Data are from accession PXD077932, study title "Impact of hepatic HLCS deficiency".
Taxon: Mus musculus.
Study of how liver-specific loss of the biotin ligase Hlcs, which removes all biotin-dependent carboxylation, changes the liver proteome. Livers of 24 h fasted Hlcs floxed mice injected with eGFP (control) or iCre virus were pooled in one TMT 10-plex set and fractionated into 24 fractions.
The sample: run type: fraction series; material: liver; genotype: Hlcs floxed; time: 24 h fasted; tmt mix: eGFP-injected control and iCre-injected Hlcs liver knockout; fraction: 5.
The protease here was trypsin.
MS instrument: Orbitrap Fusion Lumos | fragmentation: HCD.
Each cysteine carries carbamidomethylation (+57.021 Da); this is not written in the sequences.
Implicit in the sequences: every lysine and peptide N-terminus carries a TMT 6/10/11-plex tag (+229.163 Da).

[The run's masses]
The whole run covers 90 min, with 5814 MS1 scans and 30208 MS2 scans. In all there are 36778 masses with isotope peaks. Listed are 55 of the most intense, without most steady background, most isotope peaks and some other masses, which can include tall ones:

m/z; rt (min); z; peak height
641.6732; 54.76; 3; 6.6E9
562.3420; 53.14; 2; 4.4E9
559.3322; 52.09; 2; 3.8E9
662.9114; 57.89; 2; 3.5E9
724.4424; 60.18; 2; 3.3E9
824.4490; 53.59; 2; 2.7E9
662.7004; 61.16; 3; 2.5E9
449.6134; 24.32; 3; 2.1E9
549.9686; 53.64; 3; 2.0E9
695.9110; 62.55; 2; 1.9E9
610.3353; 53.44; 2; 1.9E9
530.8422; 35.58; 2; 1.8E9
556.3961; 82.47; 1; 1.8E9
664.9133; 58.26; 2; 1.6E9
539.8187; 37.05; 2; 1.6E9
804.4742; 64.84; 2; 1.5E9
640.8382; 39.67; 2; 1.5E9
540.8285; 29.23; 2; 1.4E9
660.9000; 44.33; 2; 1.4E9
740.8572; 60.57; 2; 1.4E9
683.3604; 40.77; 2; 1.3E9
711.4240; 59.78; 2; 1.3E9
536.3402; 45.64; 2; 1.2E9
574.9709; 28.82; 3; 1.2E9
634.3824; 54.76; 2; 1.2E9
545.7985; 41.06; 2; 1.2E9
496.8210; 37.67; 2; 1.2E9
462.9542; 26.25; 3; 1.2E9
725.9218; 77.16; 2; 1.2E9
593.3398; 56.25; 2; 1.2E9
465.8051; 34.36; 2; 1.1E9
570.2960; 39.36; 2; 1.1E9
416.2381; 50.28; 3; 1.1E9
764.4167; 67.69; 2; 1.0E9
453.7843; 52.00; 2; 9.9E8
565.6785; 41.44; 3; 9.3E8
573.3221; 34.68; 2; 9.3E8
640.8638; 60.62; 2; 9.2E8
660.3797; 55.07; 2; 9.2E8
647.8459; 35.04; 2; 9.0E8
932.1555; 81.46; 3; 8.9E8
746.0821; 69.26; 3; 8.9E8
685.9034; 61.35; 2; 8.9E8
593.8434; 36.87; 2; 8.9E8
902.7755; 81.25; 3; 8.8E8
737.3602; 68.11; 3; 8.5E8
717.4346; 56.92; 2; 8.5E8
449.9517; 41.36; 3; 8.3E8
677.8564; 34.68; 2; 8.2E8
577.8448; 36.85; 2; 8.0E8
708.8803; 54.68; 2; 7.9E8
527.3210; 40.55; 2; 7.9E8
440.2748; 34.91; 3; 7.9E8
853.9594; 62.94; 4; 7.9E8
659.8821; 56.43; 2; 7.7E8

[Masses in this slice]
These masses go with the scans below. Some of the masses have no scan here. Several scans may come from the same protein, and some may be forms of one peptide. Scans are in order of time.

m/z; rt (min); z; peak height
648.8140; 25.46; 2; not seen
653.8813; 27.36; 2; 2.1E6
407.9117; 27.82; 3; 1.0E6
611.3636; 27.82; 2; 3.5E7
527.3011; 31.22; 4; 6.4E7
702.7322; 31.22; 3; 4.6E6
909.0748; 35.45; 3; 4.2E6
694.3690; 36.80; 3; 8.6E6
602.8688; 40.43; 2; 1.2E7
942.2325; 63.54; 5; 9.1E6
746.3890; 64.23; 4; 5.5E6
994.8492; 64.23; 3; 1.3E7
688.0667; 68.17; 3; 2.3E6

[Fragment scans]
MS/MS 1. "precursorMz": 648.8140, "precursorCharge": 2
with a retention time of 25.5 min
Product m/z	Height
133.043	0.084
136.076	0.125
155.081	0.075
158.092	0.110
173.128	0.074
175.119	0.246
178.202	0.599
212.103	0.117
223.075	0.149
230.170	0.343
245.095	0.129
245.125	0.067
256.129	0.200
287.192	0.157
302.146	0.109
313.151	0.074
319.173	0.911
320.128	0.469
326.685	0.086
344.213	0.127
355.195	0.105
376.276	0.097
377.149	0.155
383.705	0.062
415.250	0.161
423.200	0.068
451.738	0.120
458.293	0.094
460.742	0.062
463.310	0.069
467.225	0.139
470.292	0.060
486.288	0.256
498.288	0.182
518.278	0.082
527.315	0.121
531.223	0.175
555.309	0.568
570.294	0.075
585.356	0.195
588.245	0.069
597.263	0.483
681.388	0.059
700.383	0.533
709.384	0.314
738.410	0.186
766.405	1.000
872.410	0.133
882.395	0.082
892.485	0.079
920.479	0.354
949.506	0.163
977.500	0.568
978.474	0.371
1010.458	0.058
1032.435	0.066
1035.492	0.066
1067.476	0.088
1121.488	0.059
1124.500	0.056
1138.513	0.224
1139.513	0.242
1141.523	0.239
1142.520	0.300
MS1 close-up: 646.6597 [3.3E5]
Likeliest peptide: GGPGGPGGPGGPM[Oxidation]G - 99%
Source protein: RNA-binding protein EWS (Ewsr1, Q61545)
Peak labels:
mz,ion
212.103,int(GPG)
223.075,y2
230.170,tag ion
256.129,y3-CH4SO
287.192,b1
313.151,y4-CH4SO
320.128,y3
344.213,b2
377.149,y4
423.200,int(PGGPGG)
467.225,y6-CH4SO
470.292,a4
498.288,b4
527.315,a5
531.223,y6
555.309,b5
588.245,y7
681.388,a7
709.384,b7
738.410,a8
766.405,b8
892.485,a10
920.479,b10
949.506,a11
977.500,b11

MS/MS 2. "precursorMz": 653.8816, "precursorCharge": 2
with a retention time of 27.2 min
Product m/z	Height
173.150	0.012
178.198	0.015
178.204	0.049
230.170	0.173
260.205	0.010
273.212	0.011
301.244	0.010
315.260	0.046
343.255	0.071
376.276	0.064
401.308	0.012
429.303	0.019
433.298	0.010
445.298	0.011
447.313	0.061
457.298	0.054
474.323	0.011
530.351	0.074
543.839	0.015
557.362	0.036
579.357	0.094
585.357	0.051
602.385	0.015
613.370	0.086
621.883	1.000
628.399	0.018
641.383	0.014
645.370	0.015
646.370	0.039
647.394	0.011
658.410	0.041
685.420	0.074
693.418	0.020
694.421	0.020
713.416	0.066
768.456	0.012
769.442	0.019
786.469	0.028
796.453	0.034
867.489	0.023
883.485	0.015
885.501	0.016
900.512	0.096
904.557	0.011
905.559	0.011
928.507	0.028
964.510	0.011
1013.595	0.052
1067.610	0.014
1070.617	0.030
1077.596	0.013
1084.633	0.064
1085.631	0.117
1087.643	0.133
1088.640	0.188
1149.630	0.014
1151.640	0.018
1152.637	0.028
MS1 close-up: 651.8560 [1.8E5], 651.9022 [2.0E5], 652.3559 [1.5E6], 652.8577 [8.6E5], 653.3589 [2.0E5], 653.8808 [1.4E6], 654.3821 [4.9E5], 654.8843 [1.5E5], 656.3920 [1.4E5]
Likeliest peptide: LNQQM[Oxidation]AK - 90%
Source protein: Signal recognition particle subunit SRP54 (Srp54, P14576)
Peak labels:
mz,ion
230.170,tag ion
315.260,a1
343.255,b1
376.276,y1
429.303,a2
447.313,y2
457.298,b2
530.351,y3-CH4SO
557.362,a3
585.357,b3
621.883,p-CH4SO++
645.370,p-NH3++
658.410,y4-CH4SO
685.420,a4
713.416,b4
786.469,y5-CH4SO
796.453,b5-CH4SO
867.489,b6-CH4SO
900.512,y6-CH4SO
964.510,y6

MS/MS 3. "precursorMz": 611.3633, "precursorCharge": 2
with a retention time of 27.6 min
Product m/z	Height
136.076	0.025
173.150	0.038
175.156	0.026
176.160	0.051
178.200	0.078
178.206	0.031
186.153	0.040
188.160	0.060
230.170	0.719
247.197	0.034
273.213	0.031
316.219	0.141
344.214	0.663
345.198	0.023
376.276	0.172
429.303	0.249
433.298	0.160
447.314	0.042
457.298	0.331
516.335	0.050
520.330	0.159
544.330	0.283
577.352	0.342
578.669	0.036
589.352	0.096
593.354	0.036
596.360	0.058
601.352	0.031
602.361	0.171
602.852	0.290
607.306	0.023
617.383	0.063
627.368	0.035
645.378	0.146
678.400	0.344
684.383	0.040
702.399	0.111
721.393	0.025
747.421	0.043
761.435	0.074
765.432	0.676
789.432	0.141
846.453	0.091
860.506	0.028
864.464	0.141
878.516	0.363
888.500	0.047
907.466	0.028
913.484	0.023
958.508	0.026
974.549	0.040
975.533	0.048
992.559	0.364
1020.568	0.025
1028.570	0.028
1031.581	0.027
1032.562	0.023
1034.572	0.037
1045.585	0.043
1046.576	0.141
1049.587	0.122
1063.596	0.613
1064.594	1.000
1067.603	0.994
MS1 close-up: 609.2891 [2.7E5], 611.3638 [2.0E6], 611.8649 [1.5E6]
Likeliest peptide: NLSTGSGK - 99%
Source protein: Glycine N-acyltransferase (Glyat, Q91XE0)
Peak labels:
mz,ion
230.170,tag ion
316.219,a1
344.214,b1
376.276,y1
429.303,a2
433.298,y2
457.298,b2
516.335,a3
520.330,y3
544.330,b3
577.352,y4
602.361,p-H2O++
602.852,p-NH3++
617.383,a4
627.368,b4-H2O
645.378,b4
678.400,y5
684.383,b5-H2O
702.399,b5
747.421,y6-H2O
761.435,a6
765.432,y6
789.432,b6
846.453,b7
860.506,y7-H2O
878.516,y7

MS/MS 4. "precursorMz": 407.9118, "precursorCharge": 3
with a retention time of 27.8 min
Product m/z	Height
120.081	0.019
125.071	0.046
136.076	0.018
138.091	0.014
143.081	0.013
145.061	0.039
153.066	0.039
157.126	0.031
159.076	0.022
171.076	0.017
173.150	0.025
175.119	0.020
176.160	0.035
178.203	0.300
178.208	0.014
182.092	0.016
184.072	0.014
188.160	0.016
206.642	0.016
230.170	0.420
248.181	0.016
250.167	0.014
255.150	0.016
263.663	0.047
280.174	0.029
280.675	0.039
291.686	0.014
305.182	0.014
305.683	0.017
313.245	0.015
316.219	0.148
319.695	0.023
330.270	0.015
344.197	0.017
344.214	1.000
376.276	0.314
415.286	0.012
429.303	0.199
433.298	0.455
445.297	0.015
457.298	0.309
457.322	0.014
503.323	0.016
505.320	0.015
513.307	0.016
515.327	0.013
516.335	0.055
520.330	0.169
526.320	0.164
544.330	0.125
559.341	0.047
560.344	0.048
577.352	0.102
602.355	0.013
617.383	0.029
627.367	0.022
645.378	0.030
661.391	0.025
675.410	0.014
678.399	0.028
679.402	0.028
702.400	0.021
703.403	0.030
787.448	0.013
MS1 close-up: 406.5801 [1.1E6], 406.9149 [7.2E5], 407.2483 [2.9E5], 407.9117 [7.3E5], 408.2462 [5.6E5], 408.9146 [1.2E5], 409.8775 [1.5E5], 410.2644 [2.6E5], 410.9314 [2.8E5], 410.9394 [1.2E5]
Same neutral mass as scan 3, in a different charge state and at about the same time. Shared peaks include that scan's b3, b4, b5, y1, y2, y3, y4 and y5.
Likeliest peptide: NLSTGSGK - 99%
Source protein: Glycine N-acyltransferase (Glyat, Q91XE0)
Peak labels:
mz,ion
145.061,int(GS)
159.076,int(TG)
230.170,tag ion
280.174,y4-H2O++
316.219,a1
344.214,b1
376.276,y1
415.286,y2-H2O
429.303,a2
433.298,y2
457.298,b2
516.335,a3
520.330,y3
526.320,b3-H2O
544.330,b3
559.341,y4-H2O
577.352,y4
617.383,a4
627.367,b4-H2O
645.378,b4
678.399,y5
702.400,b5

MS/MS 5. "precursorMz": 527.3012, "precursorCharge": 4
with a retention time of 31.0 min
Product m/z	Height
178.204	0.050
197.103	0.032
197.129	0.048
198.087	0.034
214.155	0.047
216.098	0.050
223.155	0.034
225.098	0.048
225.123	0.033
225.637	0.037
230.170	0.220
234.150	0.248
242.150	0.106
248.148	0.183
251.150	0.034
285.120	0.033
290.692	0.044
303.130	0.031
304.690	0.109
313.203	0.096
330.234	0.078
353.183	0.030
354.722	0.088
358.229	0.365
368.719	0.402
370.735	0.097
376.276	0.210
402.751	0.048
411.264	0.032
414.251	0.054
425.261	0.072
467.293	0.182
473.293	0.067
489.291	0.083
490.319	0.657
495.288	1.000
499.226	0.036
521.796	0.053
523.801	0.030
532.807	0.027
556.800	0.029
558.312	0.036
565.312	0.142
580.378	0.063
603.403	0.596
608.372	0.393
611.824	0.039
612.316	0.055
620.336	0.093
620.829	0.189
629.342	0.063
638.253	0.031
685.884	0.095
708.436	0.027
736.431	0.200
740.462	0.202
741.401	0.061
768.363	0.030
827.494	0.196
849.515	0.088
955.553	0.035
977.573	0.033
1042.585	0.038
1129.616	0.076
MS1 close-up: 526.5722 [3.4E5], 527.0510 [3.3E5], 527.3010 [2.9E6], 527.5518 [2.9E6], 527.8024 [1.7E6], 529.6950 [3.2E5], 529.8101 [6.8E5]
Likeliest peptide: QHLQIQSSQSHLNK - 99%
Source protein: Glycine N-acyltransferase (Glyat, Q91XE0)
Peak labels:
mz,ion
197.103,int(SH-CO)
198.087,int(QS-H2O)
214.155,int(LQ-CO)
216.098,int(QS)
223.155,int(HL-CO)
225.098,int(SH)
230.170,tag ion
242.150,int(LQ)
248.148,b2++
251.150,int(HL)
285.120,int(QSS-H2O)
303.130,int(QSS)
304.690,b3++
330.234,a1
358.229,b1
368.719,b4++
370.735,y4++
376.276,y1
414.251,y5++
425.261,b5++
467.293,a2
473.293,y2-NH3
489.291,b6++
490.319,y2
495.288,b2
521.796,y7++
523.801,b7-H2O++
532.807,b7++
556.800,y8-NH3++
565.312,y8++
580.378,a3
603.403,y3
608.372,b3
620.336,y9-H2O++
620.829,y9-NH3++
629.342,y9++
685.884,y10++
708.436,a4
736.431,b4
740.462,y4
741.401,y11-NH3++
827.494,y5
849.515,b5
955.553,y6
977.573,b6
1042.585,y7
1129.616,y8

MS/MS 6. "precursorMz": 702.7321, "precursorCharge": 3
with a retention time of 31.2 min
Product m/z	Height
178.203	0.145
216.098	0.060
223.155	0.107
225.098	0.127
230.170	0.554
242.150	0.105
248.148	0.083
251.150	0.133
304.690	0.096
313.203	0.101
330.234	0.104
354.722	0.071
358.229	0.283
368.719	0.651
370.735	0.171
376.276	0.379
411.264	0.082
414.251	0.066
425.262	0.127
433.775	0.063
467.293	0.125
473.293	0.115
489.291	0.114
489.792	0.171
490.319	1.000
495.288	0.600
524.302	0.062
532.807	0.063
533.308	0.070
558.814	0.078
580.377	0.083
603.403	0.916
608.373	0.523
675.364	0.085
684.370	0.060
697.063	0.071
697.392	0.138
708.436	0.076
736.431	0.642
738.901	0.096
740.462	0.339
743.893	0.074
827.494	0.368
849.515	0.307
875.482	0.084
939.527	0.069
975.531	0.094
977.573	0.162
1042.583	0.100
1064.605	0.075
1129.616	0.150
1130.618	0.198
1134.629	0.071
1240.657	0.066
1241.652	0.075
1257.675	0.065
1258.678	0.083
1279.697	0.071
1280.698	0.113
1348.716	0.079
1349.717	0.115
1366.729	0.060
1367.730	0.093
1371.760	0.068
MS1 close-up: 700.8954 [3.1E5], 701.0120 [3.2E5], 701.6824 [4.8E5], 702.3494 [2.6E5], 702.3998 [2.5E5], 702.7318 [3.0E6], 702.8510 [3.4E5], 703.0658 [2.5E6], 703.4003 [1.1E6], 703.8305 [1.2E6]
The same neutral mass as scan 5, at another charge and at about the same time. The peaks in common include scan 5's y2, y3, y4, y4++, y5, y5++, y7 and y8.
Likeliest peptide: QHLQIQSSQSHLNK - 99%
Source protein: Glycine N-acyltransferase (Glyat, Q91XE0)
Peak labels:
mz,ion
216.098,int(QS)
223.155,int(HL-CO)
225.098,int(SH)
230.170,tag ion
242.150,int(LQ)
248.148,b2++
251.150,int(HL)
304.690,b3++
330.234,a1
358.229,b1
368.719,b4++
370.735,y4++
376.276,y1
414.251,y5++
425.262,b5++
467.293,a2
473.293,y2-NH3
489.291,b6++
490.319,y2
495.288,b2
532.807,b7++
533.308,b7++ isotope
580.377,a3
603.403,y3
608.373,b3
697.063,p-NH3+++
697.392,p-NH3+++ isotope
708.436,a4
736.431,b4
740.462,y4
827.494,y5
849.515,b5
977.573,b6
1042.583,y7
1064.605,b7
1129.616,y8
1130.618,y8 isotope
1240.657,y9-NH3
1241.652,y9-NH3 isotope
1257.675,y9
1258.678,y9 isotope
1279.697,b9
1348.716,b10-H2O
1349.717,b10-H2O isotope
1366.729,b10
1367.730,b10 isotope

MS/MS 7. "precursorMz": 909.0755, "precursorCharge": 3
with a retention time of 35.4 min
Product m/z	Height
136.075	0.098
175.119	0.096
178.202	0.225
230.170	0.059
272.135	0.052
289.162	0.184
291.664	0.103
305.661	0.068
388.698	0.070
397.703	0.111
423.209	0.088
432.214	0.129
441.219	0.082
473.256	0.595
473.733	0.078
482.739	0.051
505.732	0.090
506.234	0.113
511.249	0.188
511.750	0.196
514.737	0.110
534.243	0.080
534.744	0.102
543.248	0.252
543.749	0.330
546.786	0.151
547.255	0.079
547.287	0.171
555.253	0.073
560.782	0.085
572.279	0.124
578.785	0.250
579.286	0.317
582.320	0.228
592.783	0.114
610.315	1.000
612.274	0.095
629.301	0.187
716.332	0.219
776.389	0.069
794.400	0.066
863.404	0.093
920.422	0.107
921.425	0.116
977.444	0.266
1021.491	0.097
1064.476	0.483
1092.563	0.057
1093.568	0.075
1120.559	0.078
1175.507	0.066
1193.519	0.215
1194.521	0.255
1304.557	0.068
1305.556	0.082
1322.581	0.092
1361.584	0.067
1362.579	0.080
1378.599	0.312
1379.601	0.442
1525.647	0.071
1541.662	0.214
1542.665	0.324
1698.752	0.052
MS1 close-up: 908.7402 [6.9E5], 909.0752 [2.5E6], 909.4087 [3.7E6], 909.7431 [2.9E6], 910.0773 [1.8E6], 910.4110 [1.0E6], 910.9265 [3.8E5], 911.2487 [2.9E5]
Likeliest peptide: QDHPSSM[Oxidation]GVYGQESGGFSGPGENR - 99%
Source protein: RNA-binding protein EWS (Ewsr1, Q61545)
Peak labels:
mz,ion
136.075,imm(Y)
175.119,y1
230.170,tag ion
272.135,y2-NH3
289.162,y2
305.661,b3++
388.698,b5-H2O++
397.703,b5++
432.214,b6-H2O++
441.219,b6++
473.256,b2
505.732,b7-H2O++
506.234,b7-H2O++ isotope
514.737,b7++
534.243,b8-H2O++
534.744,b8-H2O++ isotope
543.248,b8++
543.749,b8++ isotope
555.253,y5-NH3
572.279,y5
582.320,a3
592.783,b9++
610.315,b3
612.274,y6-NH3
629.301,y6
716.332,y7
776.389,b5-H2O
794.400,b5
863.404,y8
920.422,y9
921.425,y9 isotope
977.444,y10
1021.491,b8-CH4SO
1064.476,y11
1120.559,b9-CH4SO
1175.507,y12-H2O
1193.519,y12
1194.521,y12 isotope
1304.557,y13-NH3
1305.556,y13-NH3 isotope
1361.584,y14-NH3
1362.579,y14-NH3 isotope
1378.599,y14
1379.601,y14 isotope
1541.662,y15
1542.665,y15 isotope

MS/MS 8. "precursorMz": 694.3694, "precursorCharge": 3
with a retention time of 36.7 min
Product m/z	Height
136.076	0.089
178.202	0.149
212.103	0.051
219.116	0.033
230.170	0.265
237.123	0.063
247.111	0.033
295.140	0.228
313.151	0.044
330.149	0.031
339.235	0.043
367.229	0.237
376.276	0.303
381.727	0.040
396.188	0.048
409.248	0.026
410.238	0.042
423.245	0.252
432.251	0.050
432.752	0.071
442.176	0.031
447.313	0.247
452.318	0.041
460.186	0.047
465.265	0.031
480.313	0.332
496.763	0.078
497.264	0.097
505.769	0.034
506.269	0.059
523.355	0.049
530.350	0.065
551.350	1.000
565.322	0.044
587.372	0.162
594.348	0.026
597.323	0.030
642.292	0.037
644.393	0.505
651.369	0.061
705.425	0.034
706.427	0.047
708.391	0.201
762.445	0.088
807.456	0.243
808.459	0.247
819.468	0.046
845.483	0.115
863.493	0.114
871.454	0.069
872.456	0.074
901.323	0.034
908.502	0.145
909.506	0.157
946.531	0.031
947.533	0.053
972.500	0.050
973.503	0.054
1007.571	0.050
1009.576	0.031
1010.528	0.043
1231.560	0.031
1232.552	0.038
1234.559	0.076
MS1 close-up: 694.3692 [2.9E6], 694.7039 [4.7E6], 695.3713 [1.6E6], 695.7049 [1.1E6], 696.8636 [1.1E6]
Likeliest peptide: HLAPGGTM[Oxidation]VTYGGM[Oxidation]AK - 99%
Source protein: Enoyl-[acyl-carrier-protein] reductase, mitochondrial (Mecr, Q9DCS3)
Peak labels:
mz,ion
136.076,imm(Y)
212.103,int(PGG)
219.116,int(M[Oxidation]V-CO)
230.170,tag ion
247.111,int(M[Oxidation]V)
313.151,int(PGGT)
339.235,a1
367.229,b1
376.276,y1
381.727,b6++
423.245,b7-H2O++
432.251,b7++
447.313,y2
452.318,a2
460.186,int(PGGTM[Oxidation])
480.313,b2
496.763,b8-H2O++
497.264,b8-H2O++ isotope
505.769,b8++
523.355,a3
530.350,y3-CH4SO
551.350,b3
587.372,y4-CH4SO
594.348,y3
644.393,y5-CH4SO
651.369,y4
705.425,b5
708.391,y5
762.445,b6
807.456,y6-CH4SO
808.459,y6-CH4SO isotope
845.483,b7-H2O
863.493,b7
871.454,y6
872.456,y6 isotope
908.502,y7-CH4SO
909.506,y7-CH4SO isotope
946.531,b8-CH4SO
972.500,y7
973.503,y7 isotope
1007.571,y8-CH4SO
1010.528,b8

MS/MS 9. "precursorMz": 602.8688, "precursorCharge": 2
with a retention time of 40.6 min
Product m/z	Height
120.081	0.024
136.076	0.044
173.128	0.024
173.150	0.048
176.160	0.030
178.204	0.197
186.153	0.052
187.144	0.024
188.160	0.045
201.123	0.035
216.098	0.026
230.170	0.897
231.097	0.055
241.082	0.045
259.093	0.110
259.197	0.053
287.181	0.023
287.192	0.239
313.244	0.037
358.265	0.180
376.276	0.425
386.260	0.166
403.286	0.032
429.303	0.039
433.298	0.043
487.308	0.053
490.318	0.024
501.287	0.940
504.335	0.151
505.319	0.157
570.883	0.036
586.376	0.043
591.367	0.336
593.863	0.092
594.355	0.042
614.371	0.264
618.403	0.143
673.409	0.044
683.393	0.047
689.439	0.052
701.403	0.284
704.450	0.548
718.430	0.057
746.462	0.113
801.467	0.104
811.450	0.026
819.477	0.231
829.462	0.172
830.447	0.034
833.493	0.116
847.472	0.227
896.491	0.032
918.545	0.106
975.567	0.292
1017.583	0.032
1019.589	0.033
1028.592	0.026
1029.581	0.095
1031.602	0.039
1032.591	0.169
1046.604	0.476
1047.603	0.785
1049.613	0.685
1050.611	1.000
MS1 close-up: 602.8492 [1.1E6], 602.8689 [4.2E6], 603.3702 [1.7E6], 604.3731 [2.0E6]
Likeliest peptide: GVDLSQK - 99%
Source protein: Ras-related protein Rab-24 (Rab24, P35290)
Peak labels:
mz,ion
173.128,int(LS-CO)
201.123,int(LS)
216.098,int(SQ)
230.170,tag ion
259.197,a1
287.192,b1
358.265,a2
376.276,y1
386.260,b2
487.308,y2-NH3
501.287,b3
504.335,y2
586.376,a4
591.367,y3
593.863,p-H2O++
594.355,p-NH3++
614.371,b4
673.409,a5
683.393,b5-H2O
701.403,b5
704.450,y4
801.467,y5-H2O
811.450,b6-H2O
819.477,y5
829.462,b6
918.545,y6

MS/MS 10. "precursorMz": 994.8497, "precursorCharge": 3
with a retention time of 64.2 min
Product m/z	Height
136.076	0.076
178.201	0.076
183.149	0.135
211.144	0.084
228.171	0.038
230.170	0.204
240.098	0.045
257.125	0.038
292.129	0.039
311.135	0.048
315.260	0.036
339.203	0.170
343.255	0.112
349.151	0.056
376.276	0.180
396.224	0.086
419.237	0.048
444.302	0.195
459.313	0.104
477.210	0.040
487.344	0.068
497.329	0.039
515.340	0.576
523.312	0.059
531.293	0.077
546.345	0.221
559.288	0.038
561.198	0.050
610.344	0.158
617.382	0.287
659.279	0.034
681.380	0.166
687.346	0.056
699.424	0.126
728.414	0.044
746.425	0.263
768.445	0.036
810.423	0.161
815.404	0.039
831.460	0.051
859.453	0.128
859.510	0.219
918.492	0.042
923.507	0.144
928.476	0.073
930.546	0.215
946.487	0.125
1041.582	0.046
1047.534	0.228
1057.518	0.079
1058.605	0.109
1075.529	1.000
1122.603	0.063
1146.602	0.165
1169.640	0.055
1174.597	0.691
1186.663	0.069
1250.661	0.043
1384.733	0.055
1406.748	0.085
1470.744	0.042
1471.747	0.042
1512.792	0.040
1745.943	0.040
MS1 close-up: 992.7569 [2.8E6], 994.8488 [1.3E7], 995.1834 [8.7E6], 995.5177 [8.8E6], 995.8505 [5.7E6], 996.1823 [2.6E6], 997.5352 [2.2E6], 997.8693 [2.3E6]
Likeliest peptide: LTAPSCSEVPLQGYQQALEASM[Oxidation]K - 99%
Source protein: Enoyl-[acyl-carrier-protein] reductase, mitochondrial (Mecr, Q9DCS3)
Peak labels:
mz,ion
136.076,imm(Y)
183.149,int(PL-CO)
211.144,int(PL)
230.170,tag ion
257.125,int(QQ)
292.129,int(YQ)
315.260,a1
339.203,int(PLQ)
343.255,b1
349.151,int(QGY)
376.276,y1
396.224,int(PLQG)
444.302,b2
459.313,y2-CH4SO
477.210,int(QGYQ)
487.344,a3
497.329,b3-H2O
515.340,b3
523.312,y2
546.345,y3-CH4SO
559.288,int(PLQGY)
561.198,int(PSCSE)
610.344,y3
617.382,y4-CH4SO
681.380,y4
687.346,int(PLQGYQ)
699.424,b5
746.425,y5-CH4SO
810.423,y5
831.460,a6
859.453,b6
859.510,y6-CH4SO
918.492,a7
923.507,y6
928.476,b7-H2O
930.546,y7-CH4SO
946.487,b7
1047.534,a8
1057.518,b8-H2O
1058.605,y8-CH4SO
1075.529,b8
1122.603,y8
1146.602,a9
1174.597,b9
1186.663,y9-CH4SO
1250.661,y9
1384.733,b11
1406.748,y11-CH4SO
1470.744,y11
1471.747,y11 isotope
1512.792,b12

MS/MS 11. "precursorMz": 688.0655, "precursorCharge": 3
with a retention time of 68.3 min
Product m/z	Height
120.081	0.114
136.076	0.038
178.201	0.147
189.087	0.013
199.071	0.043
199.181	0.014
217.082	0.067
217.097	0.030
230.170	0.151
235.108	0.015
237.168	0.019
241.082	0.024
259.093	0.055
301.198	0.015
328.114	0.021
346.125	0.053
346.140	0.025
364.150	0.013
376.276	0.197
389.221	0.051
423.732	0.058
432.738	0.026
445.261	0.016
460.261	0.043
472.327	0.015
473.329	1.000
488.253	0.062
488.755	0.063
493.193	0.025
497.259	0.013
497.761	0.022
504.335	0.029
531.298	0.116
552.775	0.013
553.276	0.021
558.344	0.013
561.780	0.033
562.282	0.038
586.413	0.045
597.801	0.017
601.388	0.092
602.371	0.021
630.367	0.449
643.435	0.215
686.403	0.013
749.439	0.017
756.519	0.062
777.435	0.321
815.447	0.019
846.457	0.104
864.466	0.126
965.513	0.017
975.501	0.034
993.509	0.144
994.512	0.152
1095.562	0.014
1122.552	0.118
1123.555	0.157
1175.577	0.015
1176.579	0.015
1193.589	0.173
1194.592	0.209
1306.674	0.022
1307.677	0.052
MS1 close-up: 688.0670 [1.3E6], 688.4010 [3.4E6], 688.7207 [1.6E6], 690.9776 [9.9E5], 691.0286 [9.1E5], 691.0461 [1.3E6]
Likeliest peptide: TEAVFSEEALIGIPK - 99%
Source protein: Enoyl-[acyl-carrier-protein] reductase, mitochondrial (Mecr, Q9DCS3)
Peak labels:
mz,ion
120.081,imm(F)
189.087,int(SE-CO)
199.071,int(SE-H2O)
217.082,int(SE)
217.097,int(FS-H2O)
230.170,tag ion
235.108,int(FS)
237.168,y2++
241.082,int(EE-H2O)
259.093,int(EE)
328.114,int(SEE-H2O)
346.125,int(SEE)
346.140,int(FSE-H2O)
364.150,int(FSE)
376.276,y1
460.261,b2
473.329,y2
493.193,int(FSEE)
531.298,b3
586.413,y3
602.371,a4
630.367,b4
643.435,y4
749.439,a5
756.519,y5
777.435,b5
846.457,b6-H2O
864.466,b6
965.513,a7
975.501,b7-H2O
993.509,b7
994.512,b7 isotope
1122.552,b8
1123.555,b8 isotope
1175.577,b9-H2O
1176.579,b9-H2O isotope
1193.589,b9
1194.592,b9 isotope
1306.674,b10

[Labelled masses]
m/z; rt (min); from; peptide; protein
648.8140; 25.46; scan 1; GGPGGPGGPGGPM[Oxidation]G; Ewsr1
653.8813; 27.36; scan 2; LNQQM[Oxidation]AK; Srp54
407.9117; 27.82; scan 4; NLSTGSGK; Glyat
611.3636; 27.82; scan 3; NLSTGSGK; Glyat
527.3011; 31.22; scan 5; QHLQIQSSQSHLNK; Glyat
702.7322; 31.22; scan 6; QHLQIQSSQSHLNK; Glyat
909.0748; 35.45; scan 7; QDHPSSM[Oxidation]GVYGQESGGFSGPGENR; Ewsr1
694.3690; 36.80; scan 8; HLAPGGTM[Oxidation]VTYGGM[Oxidation]AK; Mecr
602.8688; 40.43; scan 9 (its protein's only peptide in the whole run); GVDLSQK; Rab24 (rests on one peptide)
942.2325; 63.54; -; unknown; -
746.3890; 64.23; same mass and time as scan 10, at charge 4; LTAPSCSEVPLQGYQQALEASM[Oxidation]K; Mecr
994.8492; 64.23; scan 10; LTAPSCSEVPLQGYQQALEASM[Oxidation]K; Mecr
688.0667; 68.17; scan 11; TEAVFSEEALIGIPK; Mecr

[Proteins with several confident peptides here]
- Scans 1 and 7: 2 peptides of RNA-binding protein EWS (Ewsr1, Q61545). These scans cover residues 269-292 and 471-484 of its 655 residues.
- Scans 3, 4, 5 and 6: 2 peptides of Glycine N-acyltransferase (Glyat, Q91XE0). These scans cover residues 100-113 and 152-159 of its 296 residues.
- Scans 8, 10 and 11: 3 peptides of Enoyl-[acyl-carrier-protein] reductase, mitochondrial (Mecr, Q9DCS3). These scans cover residues 140-154, 275-290 and 340-362 of its 373 residues.